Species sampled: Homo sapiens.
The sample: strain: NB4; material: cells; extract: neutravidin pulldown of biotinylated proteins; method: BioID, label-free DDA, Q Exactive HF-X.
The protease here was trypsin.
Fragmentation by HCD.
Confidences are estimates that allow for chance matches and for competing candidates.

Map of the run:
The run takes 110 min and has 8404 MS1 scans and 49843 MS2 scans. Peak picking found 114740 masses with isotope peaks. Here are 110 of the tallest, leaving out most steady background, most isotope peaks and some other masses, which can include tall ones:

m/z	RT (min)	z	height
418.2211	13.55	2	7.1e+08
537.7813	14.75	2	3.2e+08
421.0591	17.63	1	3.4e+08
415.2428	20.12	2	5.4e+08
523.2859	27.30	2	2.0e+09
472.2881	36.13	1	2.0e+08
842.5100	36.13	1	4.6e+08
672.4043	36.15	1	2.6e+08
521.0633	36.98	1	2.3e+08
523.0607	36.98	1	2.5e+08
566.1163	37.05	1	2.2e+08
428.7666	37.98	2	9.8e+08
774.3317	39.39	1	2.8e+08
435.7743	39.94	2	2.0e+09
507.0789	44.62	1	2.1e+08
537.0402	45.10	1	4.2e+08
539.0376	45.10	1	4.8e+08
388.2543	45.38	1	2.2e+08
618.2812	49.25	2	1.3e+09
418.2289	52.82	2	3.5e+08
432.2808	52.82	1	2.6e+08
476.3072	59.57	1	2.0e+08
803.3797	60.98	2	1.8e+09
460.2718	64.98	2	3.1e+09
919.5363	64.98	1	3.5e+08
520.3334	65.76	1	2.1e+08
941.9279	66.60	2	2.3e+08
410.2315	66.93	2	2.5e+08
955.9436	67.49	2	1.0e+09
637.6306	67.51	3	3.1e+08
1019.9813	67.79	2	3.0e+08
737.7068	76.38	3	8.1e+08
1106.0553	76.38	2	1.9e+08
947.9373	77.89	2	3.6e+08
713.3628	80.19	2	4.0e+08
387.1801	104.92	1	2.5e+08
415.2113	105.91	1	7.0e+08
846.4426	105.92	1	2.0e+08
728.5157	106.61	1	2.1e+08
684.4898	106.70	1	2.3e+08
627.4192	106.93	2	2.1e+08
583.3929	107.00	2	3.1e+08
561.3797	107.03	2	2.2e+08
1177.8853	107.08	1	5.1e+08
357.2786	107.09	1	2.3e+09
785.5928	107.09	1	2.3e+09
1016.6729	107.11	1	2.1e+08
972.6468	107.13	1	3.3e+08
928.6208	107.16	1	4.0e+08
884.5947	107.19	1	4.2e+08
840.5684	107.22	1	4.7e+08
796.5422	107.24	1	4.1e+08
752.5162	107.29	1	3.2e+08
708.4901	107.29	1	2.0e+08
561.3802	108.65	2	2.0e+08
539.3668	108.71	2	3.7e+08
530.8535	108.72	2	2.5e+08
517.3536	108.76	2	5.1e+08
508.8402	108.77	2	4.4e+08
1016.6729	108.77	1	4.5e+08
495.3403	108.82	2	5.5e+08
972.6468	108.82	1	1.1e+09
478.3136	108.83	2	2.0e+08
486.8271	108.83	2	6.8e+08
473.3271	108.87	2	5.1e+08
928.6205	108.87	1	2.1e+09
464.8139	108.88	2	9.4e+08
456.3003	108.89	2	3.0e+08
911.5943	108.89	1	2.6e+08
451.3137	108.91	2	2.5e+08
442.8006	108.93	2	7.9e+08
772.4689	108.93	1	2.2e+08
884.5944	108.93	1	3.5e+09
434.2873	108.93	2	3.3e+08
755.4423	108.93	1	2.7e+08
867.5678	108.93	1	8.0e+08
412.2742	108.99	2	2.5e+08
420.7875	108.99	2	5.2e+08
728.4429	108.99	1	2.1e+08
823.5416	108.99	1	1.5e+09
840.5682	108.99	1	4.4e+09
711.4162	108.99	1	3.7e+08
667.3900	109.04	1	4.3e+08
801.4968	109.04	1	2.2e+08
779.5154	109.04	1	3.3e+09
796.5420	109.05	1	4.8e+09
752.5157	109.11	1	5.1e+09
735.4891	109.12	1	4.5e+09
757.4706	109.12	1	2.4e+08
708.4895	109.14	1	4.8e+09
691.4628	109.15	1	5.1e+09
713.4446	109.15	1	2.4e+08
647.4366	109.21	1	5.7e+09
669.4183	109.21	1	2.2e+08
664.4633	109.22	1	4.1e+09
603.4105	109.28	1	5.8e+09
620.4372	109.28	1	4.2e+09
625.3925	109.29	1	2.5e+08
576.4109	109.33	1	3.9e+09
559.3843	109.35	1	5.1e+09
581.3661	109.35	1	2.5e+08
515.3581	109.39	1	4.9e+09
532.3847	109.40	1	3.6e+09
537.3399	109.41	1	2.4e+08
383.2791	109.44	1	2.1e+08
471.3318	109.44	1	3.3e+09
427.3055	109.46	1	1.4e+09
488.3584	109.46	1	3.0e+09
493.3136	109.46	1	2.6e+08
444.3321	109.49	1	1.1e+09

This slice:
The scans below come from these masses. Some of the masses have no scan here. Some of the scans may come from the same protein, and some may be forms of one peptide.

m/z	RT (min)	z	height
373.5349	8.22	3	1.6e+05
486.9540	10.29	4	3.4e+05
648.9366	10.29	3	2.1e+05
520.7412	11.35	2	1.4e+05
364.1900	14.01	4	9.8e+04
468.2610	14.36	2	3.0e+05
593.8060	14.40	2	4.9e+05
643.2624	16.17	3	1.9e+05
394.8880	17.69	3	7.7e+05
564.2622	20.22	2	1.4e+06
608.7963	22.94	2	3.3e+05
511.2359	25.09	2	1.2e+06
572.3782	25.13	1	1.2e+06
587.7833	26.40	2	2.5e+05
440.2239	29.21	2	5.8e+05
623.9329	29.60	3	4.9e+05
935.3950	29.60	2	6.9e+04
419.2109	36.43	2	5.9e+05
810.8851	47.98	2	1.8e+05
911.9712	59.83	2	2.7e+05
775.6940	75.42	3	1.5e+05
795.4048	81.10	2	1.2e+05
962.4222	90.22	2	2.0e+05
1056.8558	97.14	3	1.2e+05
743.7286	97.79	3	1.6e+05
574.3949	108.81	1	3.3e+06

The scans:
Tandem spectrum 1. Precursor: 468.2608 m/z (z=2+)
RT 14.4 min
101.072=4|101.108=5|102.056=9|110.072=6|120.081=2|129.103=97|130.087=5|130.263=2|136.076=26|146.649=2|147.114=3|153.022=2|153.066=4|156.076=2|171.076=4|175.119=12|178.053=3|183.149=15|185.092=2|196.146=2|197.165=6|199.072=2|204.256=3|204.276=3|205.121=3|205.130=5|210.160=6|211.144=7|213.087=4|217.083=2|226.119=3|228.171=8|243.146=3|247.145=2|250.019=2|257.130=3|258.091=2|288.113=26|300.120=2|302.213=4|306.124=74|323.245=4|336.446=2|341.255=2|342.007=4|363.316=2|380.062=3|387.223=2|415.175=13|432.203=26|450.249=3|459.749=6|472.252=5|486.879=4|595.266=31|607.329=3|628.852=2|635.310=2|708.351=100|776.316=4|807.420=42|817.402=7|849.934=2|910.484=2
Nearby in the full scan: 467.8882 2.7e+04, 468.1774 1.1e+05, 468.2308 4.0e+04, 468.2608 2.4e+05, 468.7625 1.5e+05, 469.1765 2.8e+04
Interpretation: KVLYPC(cam)R
Reliability: very high
Peak annotations: 101.108 (a(1)), 136.076 (Y immonium), 175.119 (y(1)), 210.160 (b(2)-H2O), 211.144 (b(2)-NH3), 228.171 (b(2)), 258.091 (internal-PC(cam)), 323.245 (b(3)-H2O), 341.255 (b(3)), 415.175 (y(3)-NH3), 432.203 (y(3)), 459.749 (parent-NH3++), 595.266 (y(4)), 708.351 (y(5)), 807.420 (y(6))

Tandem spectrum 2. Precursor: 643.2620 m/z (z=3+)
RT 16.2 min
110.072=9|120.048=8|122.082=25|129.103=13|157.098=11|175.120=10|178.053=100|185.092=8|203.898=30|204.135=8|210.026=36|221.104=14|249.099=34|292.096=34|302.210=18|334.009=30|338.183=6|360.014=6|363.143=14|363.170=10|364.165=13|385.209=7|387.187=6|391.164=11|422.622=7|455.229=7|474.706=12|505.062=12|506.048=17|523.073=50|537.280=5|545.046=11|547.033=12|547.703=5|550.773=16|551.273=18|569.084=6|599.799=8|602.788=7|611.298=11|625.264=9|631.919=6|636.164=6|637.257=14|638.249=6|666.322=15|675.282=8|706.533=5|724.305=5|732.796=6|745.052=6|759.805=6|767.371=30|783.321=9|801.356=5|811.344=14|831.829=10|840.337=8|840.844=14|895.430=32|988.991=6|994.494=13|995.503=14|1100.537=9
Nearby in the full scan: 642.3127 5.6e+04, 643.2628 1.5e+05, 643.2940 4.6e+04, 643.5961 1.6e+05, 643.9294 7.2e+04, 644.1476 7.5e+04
Interpretation: (pyro)-QHNTDTGGADHSC(cam)SIC(cam)GK
Reliability: very high
Peak annotations: 110.072 (H immonium), 129.103 (y(1)-H2O), 204.135 (y(2)), 221.104 (a(2)), 249.099 (b(2)), 363.143 (b(3)), 364.165 (y(3)), 474.706 (y(8)++), 637.257 (parent-H2O+++), 675.282 (y(13)++), 724.305 (y(6)), 732.796 (y(14)++), 783.321 (y(15)++), 811.344 (y(7)), 831.829 (y(16)-NH3++), 840.337 (y(16)++), 840.844 (y(16)++ isotope)

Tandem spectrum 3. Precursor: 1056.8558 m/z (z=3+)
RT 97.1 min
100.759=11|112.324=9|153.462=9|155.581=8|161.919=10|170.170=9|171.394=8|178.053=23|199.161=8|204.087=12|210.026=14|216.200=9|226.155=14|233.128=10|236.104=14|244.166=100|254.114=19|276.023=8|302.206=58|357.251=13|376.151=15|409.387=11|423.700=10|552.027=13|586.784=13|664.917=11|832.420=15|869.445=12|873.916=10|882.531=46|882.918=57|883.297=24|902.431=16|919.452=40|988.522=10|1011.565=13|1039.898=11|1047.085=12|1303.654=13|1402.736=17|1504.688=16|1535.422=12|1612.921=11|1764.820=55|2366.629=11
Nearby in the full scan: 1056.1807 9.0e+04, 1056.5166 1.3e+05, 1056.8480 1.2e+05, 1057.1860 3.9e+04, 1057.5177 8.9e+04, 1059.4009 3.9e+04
Interpretation: QENISFLSPSSLVPYDC(cam)SMEPIDLSIPK at M+2
Reliability: high
Peak annotations: 226.155 (y(2)-H2O), 244.166 (y(2)), 357.251 (y(3)), 376.151 (internal-PYD), 832.420 (b(7)), 873.916 (y(15)-H2O++), 882.531 (y(8)), 882.918 (y(15)++), 902.431 (b(8)-NH3), 919.452 (b(8)), 1011.565 (y(9)), 1303.654 (b(12)), 1402.736 (b(13)), 1764.820 (y(15))

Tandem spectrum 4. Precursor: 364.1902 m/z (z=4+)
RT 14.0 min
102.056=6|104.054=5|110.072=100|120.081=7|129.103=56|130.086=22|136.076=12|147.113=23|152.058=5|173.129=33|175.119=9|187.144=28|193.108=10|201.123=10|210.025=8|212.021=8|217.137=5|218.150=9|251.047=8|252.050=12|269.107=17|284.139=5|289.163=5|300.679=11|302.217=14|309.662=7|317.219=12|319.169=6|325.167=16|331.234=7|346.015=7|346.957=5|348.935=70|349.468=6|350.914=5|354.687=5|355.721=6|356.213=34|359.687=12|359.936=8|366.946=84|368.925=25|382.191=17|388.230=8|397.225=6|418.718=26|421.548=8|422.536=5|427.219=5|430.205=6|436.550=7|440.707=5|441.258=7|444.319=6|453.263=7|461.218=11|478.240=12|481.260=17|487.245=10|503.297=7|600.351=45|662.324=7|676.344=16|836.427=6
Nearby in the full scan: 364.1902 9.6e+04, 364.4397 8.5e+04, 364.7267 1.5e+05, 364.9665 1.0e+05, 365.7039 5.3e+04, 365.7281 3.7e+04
Interpretation: HMLVHSGERPYK
Reliability: high
Peak annotations: 102.056 (E immonium), 104.054 (M immonium), 110.072 (H immonium), 129.103 (y(1)-H2O), 130.086 (y(1)-NH3), 136.076 (Y immonium), 147.113 (y(1)), 269.107 (b(2)), 309.662 (b(5)++), 325.167 (y(8)+++), 359.687 (parent-H2O++++), 359.936 (parent-NH3++++), 382.191 (b(3)), 418.718 (y(7)++), 430.205 (internal-SGER), 436.550 (b(11)+++), 453.263 (a(4)), 478.240 (y(8)-H2O++), 481.260 (b(4)), 487.245 (y(8)++), 836.427 (y(7))

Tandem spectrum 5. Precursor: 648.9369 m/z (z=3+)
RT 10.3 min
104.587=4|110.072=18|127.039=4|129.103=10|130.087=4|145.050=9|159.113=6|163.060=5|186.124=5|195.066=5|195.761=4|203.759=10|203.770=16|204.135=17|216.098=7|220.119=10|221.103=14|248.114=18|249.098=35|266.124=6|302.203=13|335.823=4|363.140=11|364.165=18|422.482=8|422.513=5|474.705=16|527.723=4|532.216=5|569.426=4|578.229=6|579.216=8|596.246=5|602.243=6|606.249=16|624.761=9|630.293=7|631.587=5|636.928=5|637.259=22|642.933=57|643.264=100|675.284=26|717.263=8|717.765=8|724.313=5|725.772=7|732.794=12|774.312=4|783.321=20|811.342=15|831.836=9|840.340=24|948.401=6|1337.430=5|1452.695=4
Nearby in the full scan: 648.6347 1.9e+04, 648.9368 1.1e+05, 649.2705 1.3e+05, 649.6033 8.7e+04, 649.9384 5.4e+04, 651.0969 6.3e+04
Compared with scan 2, this peptide measures about 17.02 Da heavier. The peaks in common include that scan's y(2), y(3), y(6), y(8)++, y(13)++, y(14)++, y(15)++ and y(16)++. Shifted by that mass: scan 2's b(2) to 266.124.
Interpretation: QHNTDTGGADHSC(cam)SIC(cam)GK
Reliability: very high
Peak annotations: 110.072 (H immonium), 129.103 (y(1)-H2O), 130.087 (y(1)-NH3), 186.124 (y(2)-H2O), 204.135 (y(2)), 216.098 (internal-NT), 248.114 (b(2)-H2O), 249.098 (b(2)-NH3), 266.124 (b(2)), 363.140 (b(3)-NH3), 364.165 (y(3)), 474.705 (y(8)++), 532.216 (y(9)++), 578.229 (b(5)-H2O), 579.216 (b(5)-NH3), 596.246 (b(5)), 602.243 (b(12)-H2O++), 606.249 (y(17)+++), 624.761 (y(12)++), 642.933 (parent-H2O+++), 643.264 (parent-NH3+++), 675.284 (y(13)++), 724.313 (y(6)), 725.772 (b(14)-H2O++), 732.794 (y(14)++), 774.312 (y(15)-H2O++), 783.321 (y(15)++), 811.342 (b(8)), 831.836 (y(16)-NH3++), 840.340 (y(16)++), 948.401 (y(8))

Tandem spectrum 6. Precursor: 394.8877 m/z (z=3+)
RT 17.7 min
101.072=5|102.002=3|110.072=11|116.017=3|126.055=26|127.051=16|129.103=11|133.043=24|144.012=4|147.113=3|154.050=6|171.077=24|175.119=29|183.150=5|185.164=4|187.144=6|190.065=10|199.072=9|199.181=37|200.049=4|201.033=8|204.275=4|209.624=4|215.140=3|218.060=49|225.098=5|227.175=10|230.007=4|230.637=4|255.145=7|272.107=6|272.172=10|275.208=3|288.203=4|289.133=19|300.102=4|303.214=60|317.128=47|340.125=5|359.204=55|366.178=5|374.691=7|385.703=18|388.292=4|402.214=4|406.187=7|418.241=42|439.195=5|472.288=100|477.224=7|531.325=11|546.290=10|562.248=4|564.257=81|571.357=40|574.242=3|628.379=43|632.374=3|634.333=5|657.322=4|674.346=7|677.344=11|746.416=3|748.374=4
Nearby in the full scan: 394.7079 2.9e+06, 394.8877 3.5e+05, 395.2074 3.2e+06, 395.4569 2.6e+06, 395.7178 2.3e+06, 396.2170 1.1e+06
Interpretation: SHDVQEVLKK
Reliability: high
Peak annotations: 101.072 (Q immonium), 110.072 (H immonium), 129.103 (y(1)-H2O), 147.113 (y(1)), 225.098 (b(2)), 275.208 (y(2)), 340.125 (b(3)), 388.292 (y(3)), 439.195 (b(4))

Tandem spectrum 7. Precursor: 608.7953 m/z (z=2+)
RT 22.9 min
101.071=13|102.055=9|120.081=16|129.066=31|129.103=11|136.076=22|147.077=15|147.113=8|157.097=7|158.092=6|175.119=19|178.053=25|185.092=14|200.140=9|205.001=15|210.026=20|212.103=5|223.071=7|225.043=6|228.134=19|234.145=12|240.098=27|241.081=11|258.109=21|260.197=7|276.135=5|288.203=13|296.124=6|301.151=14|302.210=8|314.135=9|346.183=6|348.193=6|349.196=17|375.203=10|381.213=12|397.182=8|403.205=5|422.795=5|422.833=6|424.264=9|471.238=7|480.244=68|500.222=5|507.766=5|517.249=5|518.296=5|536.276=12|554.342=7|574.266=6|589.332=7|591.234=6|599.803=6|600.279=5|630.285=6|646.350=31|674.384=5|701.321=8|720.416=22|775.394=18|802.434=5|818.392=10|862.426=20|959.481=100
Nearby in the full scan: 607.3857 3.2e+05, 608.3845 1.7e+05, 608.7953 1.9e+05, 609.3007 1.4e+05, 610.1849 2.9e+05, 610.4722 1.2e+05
Interpretation: EQPSEGATELR
Reliability: very high
Peak annotations: 101.071 (Q immonium), 102.055 (a(1)), 129.066 (internal-GA), 157.097 (internal-PS-CO), 158.092 (y(1)-NH3), 175.119 (y(1)), 185.092 (internal-PS), 240.098 (b(2)-H2O), 241.081 (b(2)-NH3), 258.109 (b(2)), 288.203 (y(2)), 296.124 (internal-PSE-H2O), 314.135 (internal-PSE), 471.238 (y(9)-H2O++), 480.244 (y(9)++), 518.296 (y(4)), 589.332 (y(5)), 600.279 (parent-NH3++), 646.350 (y(6)), 775.394 (y(7)), 862.426 (y(8)), 959.481 (y(9))

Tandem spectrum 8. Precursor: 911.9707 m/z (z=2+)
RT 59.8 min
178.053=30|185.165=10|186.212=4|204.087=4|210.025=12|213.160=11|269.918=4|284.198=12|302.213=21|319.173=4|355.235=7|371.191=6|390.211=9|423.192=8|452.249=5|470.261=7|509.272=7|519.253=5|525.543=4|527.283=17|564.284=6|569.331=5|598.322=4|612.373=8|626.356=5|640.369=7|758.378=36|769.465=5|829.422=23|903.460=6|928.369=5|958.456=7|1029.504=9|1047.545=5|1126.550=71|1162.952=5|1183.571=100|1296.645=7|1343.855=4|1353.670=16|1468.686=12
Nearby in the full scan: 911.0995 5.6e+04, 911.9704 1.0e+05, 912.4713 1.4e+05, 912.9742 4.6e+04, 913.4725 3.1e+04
Interpretation: VLAADGLGPAEAPAAEASGR
Reliability: very high
Peak annotations: 185.165 (a(2)), 213.160 (b(2)), 284.198 (b(3)), 319.173 (y(3)), 355.235 (b(4)), 371.191 (internal-LAAD), 390.211 (y(4)), 452.249 (b(5)-H2O), 470.261 (b(5)), 509.272 (b(6)-H2O), 519.253 (y(5)), 527.283 (b(6)), 612.373 (a(7)), 640.369 (b(7)), 758.378 (y(8)), 829.422 (y(9)), 903.460 (parent-NH3++), 958.456 (y(10)), 1029.504 (y(11)), 1047.545 (b(12)-H2O), 1126.550 (y(12)), 1183.571 (y(13)), 1296.645 (y(14)), 1353.670 (y(15)), 1468.686 (y(16))

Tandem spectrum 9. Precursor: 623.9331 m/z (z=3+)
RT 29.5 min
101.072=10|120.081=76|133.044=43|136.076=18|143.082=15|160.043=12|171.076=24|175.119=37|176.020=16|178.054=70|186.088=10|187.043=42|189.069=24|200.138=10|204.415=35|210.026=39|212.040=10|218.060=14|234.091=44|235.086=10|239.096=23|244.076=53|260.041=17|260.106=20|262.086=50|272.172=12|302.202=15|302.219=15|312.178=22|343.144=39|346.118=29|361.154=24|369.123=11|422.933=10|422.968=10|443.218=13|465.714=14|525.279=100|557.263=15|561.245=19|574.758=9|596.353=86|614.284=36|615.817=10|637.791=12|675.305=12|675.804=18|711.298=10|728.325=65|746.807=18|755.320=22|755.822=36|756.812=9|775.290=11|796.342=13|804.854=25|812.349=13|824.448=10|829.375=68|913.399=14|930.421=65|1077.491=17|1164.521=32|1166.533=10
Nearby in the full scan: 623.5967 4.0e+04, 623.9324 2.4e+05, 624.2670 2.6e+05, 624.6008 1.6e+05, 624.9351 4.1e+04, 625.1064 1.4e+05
Interpretation: C(cam)TVC(cam)GQSFTTNGNMHR
Reliability: very high
Peak annotations: 101.072 (Q immonium), 120.081 (F immonium), 133.044 (a(1)), 175.119 (y(1)), 186.088 (internal-GQ), 218.060 (internal-C(cam)G), 234.091 (a(2)), 244.076 (b(2)-H2O), 260.106 (internal-VC(cam)), 262.086 (b(2)), 312.178 (y(2)), 343.144 (b(3)-H2O), 346.118 (internal-C(cam)GQ), 361.154 (b(3)), 443.218 (y(3)), 465.714 (y(8)++), 557.263 (y(4)), 614.284 (y(5)), 637.791 (y(11)-H2O++), 675.305 (y(12)++), 675.804 (y(12)++ isotope), 711.298 (y(6)-NH3), 728.325 (y(6)), 746.807 (y(13)-NH3++), 755.320 (y(13)++), 755.822 (y(13)++ isotope), 775.290 (b(7)-H2O), 796.342 (y(14)-NH3++), 804.854 (y(14)++), 812.349 (y(7)-NH3), 829.375 (y(7)), 913.399 (y(8)-NH3), 930.421 (y(8)), 1077.491 (y(9)), 1164.521 (y(10))

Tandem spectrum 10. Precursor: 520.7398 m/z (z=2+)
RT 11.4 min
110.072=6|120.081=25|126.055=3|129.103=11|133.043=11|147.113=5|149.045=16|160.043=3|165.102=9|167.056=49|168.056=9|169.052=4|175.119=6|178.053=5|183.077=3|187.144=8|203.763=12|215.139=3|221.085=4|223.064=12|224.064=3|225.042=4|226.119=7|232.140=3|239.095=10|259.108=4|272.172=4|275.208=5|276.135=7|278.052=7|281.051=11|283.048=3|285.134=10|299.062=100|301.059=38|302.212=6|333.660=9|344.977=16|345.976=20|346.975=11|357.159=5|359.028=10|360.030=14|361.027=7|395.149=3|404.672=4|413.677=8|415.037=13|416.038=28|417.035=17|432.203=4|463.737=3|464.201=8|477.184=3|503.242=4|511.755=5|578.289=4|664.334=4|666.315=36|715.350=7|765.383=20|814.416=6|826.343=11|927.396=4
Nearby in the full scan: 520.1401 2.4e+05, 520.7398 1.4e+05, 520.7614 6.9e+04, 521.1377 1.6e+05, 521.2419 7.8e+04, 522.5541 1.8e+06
Interpretation: ITC(cam)PHC(cam)PR
Reliability: high
Peak annotations: 110.072 (H immonium), 133.043 (C(cam) immonium), 175.119 (y(1)), 187.144 (a(2)), 215.139 (b(2)), 272.172 (y(2)), 285.134 (y(4)++), 333.660 (y(5)++), 357.159 (b(3)-H2O), 413.677 (y(6)++), 432.203 (y(3)), 464.201 (y(7)++), 666.315 (y(5)), 826.343 (y(6)), 927.396 (y(7))

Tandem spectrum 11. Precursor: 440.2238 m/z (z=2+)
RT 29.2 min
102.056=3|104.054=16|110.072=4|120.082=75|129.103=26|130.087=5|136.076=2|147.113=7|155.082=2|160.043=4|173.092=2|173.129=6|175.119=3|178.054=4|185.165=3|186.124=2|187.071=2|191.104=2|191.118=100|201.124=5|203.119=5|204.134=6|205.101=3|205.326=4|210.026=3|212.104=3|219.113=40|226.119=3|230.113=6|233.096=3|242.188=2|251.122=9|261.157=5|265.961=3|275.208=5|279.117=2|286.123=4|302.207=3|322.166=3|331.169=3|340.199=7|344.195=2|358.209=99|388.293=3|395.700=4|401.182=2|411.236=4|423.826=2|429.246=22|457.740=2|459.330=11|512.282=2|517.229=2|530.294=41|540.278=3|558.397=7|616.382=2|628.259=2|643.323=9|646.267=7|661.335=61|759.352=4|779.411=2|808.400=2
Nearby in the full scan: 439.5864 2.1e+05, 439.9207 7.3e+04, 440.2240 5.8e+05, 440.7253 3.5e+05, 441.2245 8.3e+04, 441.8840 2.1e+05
Interpretation: AFMTAPGGK
Reliability: very high
Peak annotations: 104.054 (M immonium), 120.082 (F immonium), 129.103 (y(1)-H2O), 130.087 (y(1)-NH3), 147.113 (y(1)), 155.082 (internal-PG), 173.092 (internal-TA), 186.124 (y(2)-H2O), 191.118 (a(2)), 204.134 (y(2)), 205.101 (internal-MT-CO), 212.104 (internal-PGG), 219.113 (b(2)), 226.119 (internal-APG), 233.096 (internal-MT), 251.122 (internal-FM-CO), 261.157 (y(3)), 279.117 (internal-FM), 322.166 (y(7)-H2O++), 331.169 (y(7)++), 340.199 (y(4)-H2O), 358.209 (y(4)), 395.700 (y(8)-H2O++), 429.246 (y(5)), 512.282 (y(6)-H2O), 530.294 (y(6)), 643.323 (y(7)-H2O), 661.335 (y(7)), 808.400 (y(8))
Apparently also in the isolation window: DKDTGELVALKK (3+), giving 275.208 (y(2)), 388.293 (y(3)), 459.330 (y(4)), 517.229 (b(5)), 558.397 (y(5)), 646.267 (b(6)), 759.352 (b(7))

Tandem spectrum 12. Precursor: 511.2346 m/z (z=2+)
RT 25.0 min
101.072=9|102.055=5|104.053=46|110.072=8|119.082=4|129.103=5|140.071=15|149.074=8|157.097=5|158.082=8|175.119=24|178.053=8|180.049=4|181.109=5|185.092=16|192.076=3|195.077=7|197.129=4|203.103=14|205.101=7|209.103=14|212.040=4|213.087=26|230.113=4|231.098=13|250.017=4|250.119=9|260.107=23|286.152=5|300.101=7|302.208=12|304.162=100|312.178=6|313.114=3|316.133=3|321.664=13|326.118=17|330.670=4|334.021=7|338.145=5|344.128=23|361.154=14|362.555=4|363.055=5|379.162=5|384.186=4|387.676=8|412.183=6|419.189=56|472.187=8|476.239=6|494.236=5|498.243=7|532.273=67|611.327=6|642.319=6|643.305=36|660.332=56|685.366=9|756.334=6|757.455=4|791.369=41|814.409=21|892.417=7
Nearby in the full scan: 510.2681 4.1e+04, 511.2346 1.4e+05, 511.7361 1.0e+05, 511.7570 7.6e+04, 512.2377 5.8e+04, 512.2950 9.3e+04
Interpretation: ETMQIDER
Reliability: very high
Peak annotations: 101.072 (Q immonium), 102.055 (a(1)), 104.053 (M immonium), 175.119 (y(1)), 203.103 (a(2)), 213.087 (b(2)-H2O), 231.098 (b(2)), 260.107 (internal-MQ), 286.152 (y(2)-H2O), 304.162 (y(2)), 321.664 (y(5)-H2O++), 330.670 (y(5)++), 344.128 (b(3)-H2O), 361.154 (internal-TMQ), 387.676 (y(6)-NH3++), 419.189 (y(3)), 472.187 (b(4)-H2O), 532.273 (y(4)), 642.319 (y(5)-H2O), 643.305 (y(5)-NH3), 660.332 (y(5)), 791.369 (y(6)), 892.417 (y(7))

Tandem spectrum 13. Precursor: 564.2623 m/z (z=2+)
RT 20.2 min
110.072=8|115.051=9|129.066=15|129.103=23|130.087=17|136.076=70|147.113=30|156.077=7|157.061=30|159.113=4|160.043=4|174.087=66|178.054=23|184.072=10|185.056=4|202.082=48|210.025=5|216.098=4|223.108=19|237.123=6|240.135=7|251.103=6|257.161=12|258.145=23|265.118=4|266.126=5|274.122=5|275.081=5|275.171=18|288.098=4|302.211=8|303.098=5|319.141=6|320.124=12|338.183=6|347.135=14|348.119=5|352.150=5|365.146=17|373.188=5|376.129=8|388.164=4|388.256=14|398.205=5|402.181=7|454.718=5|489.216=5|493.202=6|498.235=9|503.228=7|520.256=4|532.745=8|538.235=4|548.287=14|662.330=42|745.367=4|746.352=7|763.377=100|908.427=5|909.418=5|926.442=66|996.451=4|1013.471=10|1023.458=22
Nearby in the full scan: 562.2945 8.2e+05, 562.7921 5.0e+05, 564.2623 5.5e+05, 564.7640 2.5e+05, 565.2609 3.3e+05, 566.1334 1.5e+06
Interpretation: NSYTNC(cam)LQK
Reliability: very high
Peak annotations: 129.103 (y(1)-H2O), 130.087 (y(1)-NH3), 136.076 (Y immonium), 147.113 (y(1)), 174.087 (a(2)), 184.072 (b(2)-H2O), 185.056 (b(2)-NH3), 202.082 (b(2)), 216.098 (internal-TN), 223.108 (internal-SY-CO), 237.123 (internal-YT-CO), 251.103 (internal-SY), 257.161 (y(2)-H2O), 258.145 (y(2)-NH3), 265.118 (internal-YT), 274.122 (internal-C(cam)L), 275.081 (internal-NC(cam)), 275.171 (y(2)), 347.135 (b(3)-H2O), 348.119 (b(3)-NH3), 352.150 (internal-SYT), 365.146 (b(3)), 373.188 (y(6)-H2O++), 376.129 (internal-TNC(cam)), 388.164 (internal-NC(cam)L), 388.256 (y(3)), 402.181 (internal-C(cam)LQ), 454.718 (y(7)-H2O++), 489.216 (internal-TNC(cam)L), 498.235 (y(8)-H2O++), 548.287 (y(4)), 662.330 (y(5)), 745.367 (y(6)-H2O), 746.352 (y(6)-NH3), 763.377 (y(6)), 908.427 (y(7)-H2O), 909.418 (y(7)-NH3), 926.442 (y(7)), 996.451 (y(8)-NH3), 1013.471 (y(8))

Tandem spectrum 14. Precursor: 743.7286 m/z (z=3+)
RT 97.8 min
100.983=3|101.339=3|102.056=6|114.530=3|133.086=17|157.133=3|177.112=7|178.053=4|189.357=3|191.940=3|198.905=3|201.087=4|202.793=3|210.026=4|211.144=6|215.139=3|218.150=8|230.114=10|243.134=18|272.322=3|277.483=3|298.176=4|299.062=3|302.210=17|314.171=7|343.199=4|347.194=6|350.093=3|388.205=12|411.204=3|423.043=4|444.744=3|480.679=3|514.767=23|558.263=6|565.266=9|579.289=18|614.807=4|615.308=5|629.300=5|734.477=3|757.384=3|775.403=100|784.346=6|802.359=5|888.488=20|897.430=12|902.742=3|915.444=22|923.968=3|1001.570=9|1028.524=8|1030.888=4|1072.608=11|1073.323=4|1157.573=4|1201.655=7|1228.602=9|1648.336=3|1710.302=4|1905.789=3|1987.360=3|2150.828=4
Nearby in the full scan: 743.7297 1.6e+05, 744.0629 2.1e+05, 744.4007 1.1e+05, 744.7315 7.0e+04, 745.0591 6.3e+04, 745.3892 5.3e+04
Interpretation: TQLEQDSIIEALLPLSMEAK
Reliability: very high
Peak annotations: 102.056 (E immonium), 201.087 (internal-EA), 211.144 (internal-LP), 215.139 (internal-LE-CO), 218.150 (y(2)), 230.114 (b(2)), 243.134 (internal-LE), 298.176 (internal-PLS), 314.171 (internal-IEA), 343.199 (b(3)), 347.194 (y(3)), 388.205 (y(7)++), 444.744 (y(8)++), 558.263 (internal-PLSME), 565.266 (y(5)), 629.300 (internal-PLSMEA), 775.403 (y(7)), 784.346 (b(7)-H2O), 802.359 (b(7)), 888.488 (y(8)), 897.430 (b(8)-H2O), 915.444 (b(8)), 1001.570 (y(9)), 1028.524 (b(9)), 1072.608 (y(10)), 1157.573 (b(10)), 1201.655 (y(11)), 1228.602 (b(11))

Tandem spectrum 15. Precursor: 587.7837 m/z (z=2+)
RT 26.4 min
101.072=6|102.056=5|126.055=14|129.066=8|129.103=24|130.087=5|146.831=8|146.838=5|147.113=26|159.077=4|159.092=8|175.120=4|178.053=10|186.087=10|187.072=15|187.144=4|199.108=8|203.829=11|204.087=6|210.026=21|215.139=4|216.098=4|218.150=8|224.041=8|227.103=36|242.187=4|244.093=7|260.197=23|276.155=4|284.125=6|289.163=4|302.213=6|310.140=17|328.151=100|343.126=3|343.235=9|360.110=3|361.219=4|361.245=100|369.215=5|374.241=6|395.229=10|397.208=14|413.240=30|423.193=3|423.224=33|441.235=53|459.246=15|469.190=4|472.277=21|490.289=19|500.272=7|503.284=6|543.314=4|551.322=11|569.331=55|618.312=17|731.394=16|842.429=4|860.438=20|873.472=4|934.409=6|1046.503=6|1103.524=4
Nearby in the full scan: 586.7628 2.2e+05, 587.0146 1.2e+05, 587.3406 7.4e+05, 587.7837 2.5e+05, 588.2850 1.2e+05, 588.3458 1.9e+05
Interpretation: AGGEELDEGVAK
Reliability: very high
Peak annotations: 101.072 (a(2)), 102.056 (E immonium), 129.066 (b(2)), 129.103 (y(1)-H2O), 130.087 (y(1)-NH3), 147.113 (y(1)), 186.087 (b(3)), 218.150 (y(2)), 374.241 (y(4)), 503.284 (y(5)), 618.312 (y(6)), 731.394 (y(7)), 842.429 (y(8)-H2O), 860.438 (y(8)), 1046.503 (y(10)), 1103.524 (y(11))

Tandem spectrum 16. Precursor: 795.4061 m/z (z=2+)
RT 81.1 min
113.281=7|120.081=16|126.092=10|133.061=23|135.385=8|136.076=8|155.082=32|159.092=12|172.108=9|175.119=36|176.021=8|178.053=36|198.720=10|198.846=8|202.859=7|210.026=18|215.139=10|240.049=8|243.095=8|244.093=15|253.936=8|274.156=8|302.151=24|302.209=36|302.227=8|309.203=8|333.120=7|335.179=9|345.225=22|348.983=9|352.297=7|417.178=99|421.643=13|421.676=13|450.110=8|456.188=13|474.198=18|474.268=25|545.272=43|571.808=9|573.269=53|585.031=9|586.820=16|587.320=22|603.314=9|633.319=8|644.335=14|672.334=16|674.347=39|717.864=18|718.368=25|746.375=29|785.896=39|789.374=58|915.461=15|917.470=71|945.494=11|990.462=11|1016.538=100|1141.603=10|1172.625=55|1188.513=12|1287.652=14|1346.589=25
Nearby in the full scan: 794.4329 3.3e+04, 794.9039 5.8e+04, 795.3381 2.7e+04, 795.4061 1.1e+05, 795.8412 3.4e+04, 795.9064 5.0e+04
Interpretation: no peptide assigned

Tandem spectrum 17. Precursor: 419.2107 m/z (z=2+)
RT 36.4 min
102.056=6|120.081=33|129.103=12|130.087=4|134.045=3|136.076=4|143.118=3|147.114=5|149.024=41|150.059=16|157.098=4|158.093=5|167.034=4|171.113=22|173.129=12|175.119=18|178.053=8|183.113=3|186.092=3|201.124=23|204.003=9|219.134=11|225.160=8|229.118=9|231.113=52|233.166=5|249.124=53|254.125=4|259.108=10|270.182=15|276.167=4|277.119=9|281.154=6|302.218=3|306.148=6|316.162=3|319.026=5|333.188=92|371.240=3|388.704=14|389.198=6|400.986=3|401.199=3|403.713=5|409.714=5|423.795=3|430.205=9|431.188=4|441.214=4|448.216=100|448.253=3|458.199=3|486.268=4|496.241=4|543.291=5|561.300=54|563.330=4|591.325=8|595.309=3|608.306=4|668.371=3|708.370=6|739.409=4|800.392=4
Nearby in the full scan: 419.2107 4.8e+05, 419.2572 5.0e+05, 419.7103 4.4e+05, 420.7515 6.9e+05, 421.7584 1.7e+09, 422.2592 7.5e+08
Interpretation: EFLDGTR
Reliability: very high
Peak annotations: 102.056 (a(1)), 120.081 (F immonium), 158.093 (y(1)-NH3), 175.119 (y(1)), 201.124 (internal-LD-CO), 229.118 (internal-LD), 249.124 (a(2)), 259.108 (b(2)-H2O), 276.167 (y(2)), 277.119 (b(2)), 281.154 (y(5)++), 316.162 (y(3)-NH3), 333.188 (y(3)), 430.205 (y(4)-H2O), 431.188 (y(4)-NH3), 448.216 (y(4)), 543.291 (y(5)-H2O), 561.300 (y(5)), 708.370 (y(6))

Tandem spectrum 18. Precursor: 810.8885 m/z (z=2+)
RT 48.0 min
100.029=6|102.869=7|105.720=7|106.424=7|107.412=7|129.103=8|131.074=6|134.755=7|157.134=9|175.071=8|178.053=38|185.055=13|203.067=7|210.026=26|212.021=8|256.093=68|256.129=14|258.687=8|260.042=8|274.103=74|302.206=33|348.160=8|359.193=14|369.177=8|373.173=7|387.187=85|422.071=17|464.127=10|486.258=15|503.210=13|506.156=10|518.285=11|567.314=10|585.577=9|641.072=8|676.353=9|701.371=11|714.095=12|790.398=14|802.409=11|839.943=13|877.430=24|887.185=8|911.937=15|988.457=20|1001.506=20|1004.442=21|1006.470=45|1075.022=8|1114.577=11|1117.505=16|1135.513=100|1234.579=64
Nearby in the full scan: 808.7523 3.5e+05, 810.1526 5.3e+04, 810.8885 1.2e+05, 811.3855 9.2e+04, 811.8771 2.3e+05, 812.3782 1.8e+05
Interpretation: DSALVEESNGTLEEK
Reliability: very high
Peak annotations: 129.103 (y(1)-H2O), 175.071 (a(2)), 185.055 (b(2)-H2O), 203.067 (b(2)), 256.093 (b(3)-H2O), 274.103 (b(3)), 359.193 (a(4)), 369.177 (b(4)-H2O), 387.187 (b(4)), 486.258 (b(5)), 518.285 (y(4)), 676.353 (y(6)), 790.398 (y(7)), 877.430 (y(8)), 988.457 (y(9)-H2O), 1006.470 (y(9)), 1117.505 (y(10)-H2O), 1135.513 (y(10)), 1234.579 (y(11))

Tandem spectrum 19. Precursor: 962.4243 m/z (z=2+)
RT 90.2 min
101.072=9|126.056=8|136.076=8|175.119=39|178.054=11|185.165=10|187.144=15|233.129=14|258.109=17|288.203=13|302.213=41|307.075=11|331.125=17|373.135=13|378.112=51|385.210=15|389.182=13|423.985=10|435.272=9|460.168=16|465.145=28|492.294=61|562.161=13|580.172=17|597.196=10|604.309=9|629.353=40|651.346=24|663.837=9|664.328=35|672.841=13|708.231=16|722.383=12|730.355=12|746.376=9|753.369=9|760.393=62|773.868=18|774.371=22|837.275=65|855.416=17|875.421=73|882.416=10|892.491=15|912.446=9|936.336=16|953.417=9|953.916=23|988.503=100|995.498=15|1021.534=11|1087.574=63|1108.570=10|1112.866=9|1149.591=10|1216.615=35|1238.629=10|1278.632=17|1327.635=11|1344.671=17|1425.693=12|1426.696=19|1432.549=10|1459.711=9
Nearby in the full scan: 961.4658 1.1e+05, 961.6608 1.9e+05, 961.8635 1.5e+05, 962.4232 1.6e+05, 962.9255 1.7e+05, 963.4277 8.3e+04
Interpretation: C(pyrocam)YASDQEVLDMHGFLR
Reliability: moderate
Peak annotations: 101.072 (Q immonium), 136.076 (Y immonium), 175.119 (y(1)), 258.109 (internal-QE), 288.203 (y(2)), 307.075 (b(2)), 331.125 (internal-SDQ), 373.135 (internal-DQE), 378.112 (b(3)), 435.272 (y(3)), 460.168 (internal-SDQE), 465.145 (b(4)), 492.294 (y(4)), 562.161 (b(5)-H2O), 580.172 (b(5)), 629.353 (y(5)), 663.837 (y(11)-H2O++), 664.328 (y(11)-NH3++), 672.841 (y(11)++), 708.231 (b(6)), 730.355 (y(12)++), 760.393 (y(6)), 773.868 (y(13)++), 774.371 (y(13)++ isotope), 837.275 (b(7)), 875.421 (y(7)), 882.416 (y(15)-NH3++), 936.336 (b(8)), 953.417 (parent-H2O++), 953.916 (parent-NH3++), 988.503 (y(8)), 1087.574 (y(9)), 1216.615 (y(10)), 1344.671 (y(11)), 1432.549 (b(12)), 1459.711 (y(12))

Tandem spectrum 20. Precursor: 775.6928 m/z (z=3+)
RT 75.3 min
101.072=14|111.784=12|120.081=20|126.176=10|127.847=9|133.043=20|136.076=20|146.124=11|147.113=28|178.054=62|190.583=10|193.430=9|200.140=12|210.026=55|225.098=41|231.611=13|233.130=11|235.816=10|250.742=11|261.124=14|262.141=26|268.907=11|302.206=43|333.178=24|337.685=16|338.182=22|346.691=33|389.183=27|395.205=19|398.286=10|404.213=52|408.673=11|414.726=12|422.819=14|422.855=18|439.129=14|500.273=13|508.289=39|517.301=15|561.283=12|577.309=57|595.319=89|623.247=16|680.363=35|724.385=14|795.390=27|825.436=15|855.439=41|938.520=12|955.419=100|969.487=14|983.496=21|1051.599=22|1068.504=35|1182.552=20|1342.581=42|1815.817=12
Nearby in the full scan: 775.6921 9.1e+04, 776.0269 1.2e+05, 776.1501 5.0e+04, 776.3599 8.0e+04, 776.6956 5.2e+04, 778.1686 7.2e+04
Interpretation: SHLGISPYQC(cam)NIC(cam)DYIAADK
Reliability: very high
Peak annotations: 101.072 (Q immonium), 133.043 (C(cam) immonium), 136.076 (Y immonium), 147.113 (y(1)), 225.098 (b(2)), 233.130 (internal-PY-CO), 261.124 (internal-PY), 262.141 (y(2)), 333.178 (y(3)), 337.685 (b(7)-H2O++), 338.182 (b(3)), 346.691 (b(7)++), 389.183 (internal-PYQ), 395.205 (b(4)), 404.213 (y(4)), 439.129 (internal-C(cam)DY), 500.273 (y(5)-NH3), 508.289 (b(5)), 517.301 (y(5)), 577.309 (b(6)-H2O), 595.319 (b(6)), 680.363 (y(6)), 795.390 (y(7)), 855.439 (b(8)), 955.419 (y(8)), 983.496 (b(9)), 1068.504 (y(9)), 1182.552 (y(10)), 1342.581 (y(11))

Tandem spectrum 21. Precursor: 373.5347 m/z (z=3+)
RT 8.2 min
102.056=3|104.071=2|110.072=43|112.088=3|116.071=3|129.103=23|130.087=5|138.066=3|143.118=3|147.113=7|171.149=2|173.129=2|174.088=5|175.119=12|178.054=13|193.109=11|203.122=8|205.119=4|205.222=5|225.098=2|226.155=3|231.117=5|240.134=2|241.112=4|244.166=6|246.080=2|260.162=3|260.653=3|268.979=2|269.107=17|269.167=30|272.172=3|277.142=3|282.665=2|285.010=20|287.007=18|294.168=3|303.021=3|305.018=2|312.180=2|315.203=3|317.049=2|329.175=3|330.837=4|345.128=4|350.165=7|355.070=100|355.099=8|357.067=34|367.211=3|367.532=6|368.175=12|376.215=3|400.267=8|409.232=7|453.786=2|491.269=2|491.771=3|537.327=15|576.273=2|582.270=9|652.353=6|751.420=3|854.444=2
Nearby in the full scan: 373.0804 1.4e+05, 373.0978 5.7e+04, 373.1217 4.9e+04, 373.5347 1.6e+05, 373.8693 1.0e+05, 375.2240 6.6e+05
Interpretation: HMVVDHRPK
Reliability: very high
Peak annotations: 110.072 (H immonium), 112.088 (R-NH3 immonium), 129.103 (y(1)-H2O), 130.087 (y(1)-NH3), 147.113 (y(1)), 226.155 (y(2)-H2O), 241.112 (a(2)), 244.166 (y(2)), 260.653 (y(4)-NH3++), 269.107 (b(2)), 269.167 (y(4)++), 350.165 (b(3)-H2O), 367.211 (y(6)-H2O++), 367.532 (parent-H2O+++), 368.175 (b(3)), 376.215 (y(6)++), 400.267 (y(3)), 491.269 (y(8)++), 537.327 (y(4)), 582.270 (b(5)), 652.353 (y(5)), 751.420 (y(6))

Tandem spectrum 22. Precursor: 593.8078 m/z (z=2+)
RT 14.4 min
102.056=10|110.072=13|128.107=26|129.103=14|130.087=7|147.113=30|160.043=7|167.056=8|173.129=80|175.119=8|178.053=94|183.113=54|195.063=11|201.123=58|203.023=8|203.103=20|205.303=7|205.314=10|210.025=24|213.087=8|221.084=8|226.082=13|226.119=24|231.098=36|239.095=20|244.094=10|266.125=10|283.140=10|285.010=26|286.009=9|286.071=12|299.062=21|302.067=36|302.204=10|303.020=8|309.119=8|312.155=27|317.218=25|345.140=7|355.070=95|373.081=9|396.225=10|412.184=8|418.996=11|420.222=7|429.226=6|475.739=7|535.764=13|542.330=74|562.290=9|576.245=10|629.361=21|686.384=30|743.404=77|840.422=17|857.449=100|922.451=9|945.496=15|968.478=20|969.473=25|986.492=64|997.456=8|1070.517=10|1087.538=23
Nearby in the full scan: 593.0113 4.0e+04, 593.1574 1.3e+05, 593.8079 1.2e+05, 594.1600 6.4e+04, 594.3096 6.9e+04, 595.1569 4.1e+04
Interpretation: VTENGGSPQGIK
Reliability: very high
Peak annotations: 102.056 (E immonium), 129.103 (y(1)-H2O), 130.087 (y(1)-NH3), 147.113 (y(1)), 173.129 (a(2)), 183.113 (b(2)-H2O), 201.123 (b(2)), 203.103 (internal-TE-CO), 213.087 (internal-TE-H2O), 226.082 (internal-EN-H2O), 226.119 (internal-PQ), 231.098 (internal-TE), 244.094 (internal-EN), 283.140 (internal-PQG), 312.155 (b(3)-H2O), 317.218 (y(3)), 345.140 (internal-TEN), 396.225 (internal-PQGI), 420.222 (y(9)-H2O++), 429.226 (y(9)++), 535.764 (y(11)-NH3++), 542.330 (y(5)), 629.361 (y(6)), 686.384 (y(7)), 743.404 (y(8)), 840.422 (y(9)-NH3), 857.449 (y(9)), 968.478 (y(10)-H2O), 969.473 (y(10)-NH3), 986.492 (y(10)), 1070.517 (y(11)-NH3), 1087.538 (y(11))

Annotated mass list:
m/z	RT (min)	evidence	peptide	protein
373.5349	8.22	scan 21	HMVVDHRPK	RBM27
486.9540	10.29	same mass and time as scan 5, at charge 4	QHNTDTGGADHSC(cam)SIC(cam)GK	RREB1
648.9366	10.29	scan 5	QHNTDTGGADHSC(cam)SIC(cam)GK	RREB1
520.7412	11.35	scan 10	ITC(cam)PHC(cam)PR	RREB1
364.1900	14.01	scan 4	HMLVHSGERPYK	RREB1
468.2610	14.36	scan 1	KVLYPC(cam)R	RREB1
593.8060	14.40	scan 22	VTENGGSPQGIK	RREB1
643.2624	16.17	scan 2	(pyro)-QHNTDTGGADHSC(cam)SIC(cam)GK	RREB1
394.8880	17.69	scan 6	SHDVQEVLKK	RBM27
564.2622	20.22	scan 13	NSYTNC(cam)LQK	RREB1
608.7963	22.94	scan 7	EQPSEGATELR	RREB1
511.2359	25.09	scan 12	ETMQIDER	SLU7
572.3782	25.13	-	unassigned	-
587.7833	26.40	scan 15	AGGEELDEGVAK	LRRFIP1
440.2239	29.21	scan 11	AFMTAPGGK	RREB1
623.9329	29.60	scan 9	C(cam)TVC(cam)GQSFTTNGNMHR	RREB1
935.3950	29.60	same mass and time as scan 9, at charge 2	C(cam)TVC(cam)GQSFTTNGNMHR	RREB1
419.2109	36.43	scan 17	EFLDGTR	PML
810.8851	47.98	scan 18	DSALVEESNGTLEEK	TRMT6
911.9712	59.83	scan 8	VLAADGLGPAEAPAAEASGR	RREB1
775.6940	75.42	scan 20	SHLGISPYQC(cam)NIC(cam)DYIAADK	RREB1
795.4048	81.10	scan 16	unassigned	-
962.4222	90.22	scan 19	C(pyrocam)YASDQEVLDMHGFLR (uncertain)	PML, if the peptide is right
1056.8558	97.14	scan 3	QENISFLSPSSLVPYDC(cam)SMEPIDLSIPK at M+2	RREB1
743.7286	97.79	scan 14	TQLEQDSIIEALLPLSMEAK	RREB1
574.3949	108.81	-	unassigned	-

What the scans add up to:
- Scans 1, 2, 3, 4, 5, 7, 8, 9, 10, 11, 13, 14, 20 and 22: 13 peptides of Ras-responsive element-binding protein 1 (RREB1, Q92766). These scans cover residues 30-41, 87-104, 115-142, 594-613, 625-633, 640-646, 664-683, 825-844, 914-941, 1237-1253 and 1293-1303 of its 1687 residues.
- Scans 6 and 21: 2 peptides of RNA-binding protein 27 (RBM27, Q9P2N5). These scans cover residues 806-815 and 968-976 of its 1060 residues.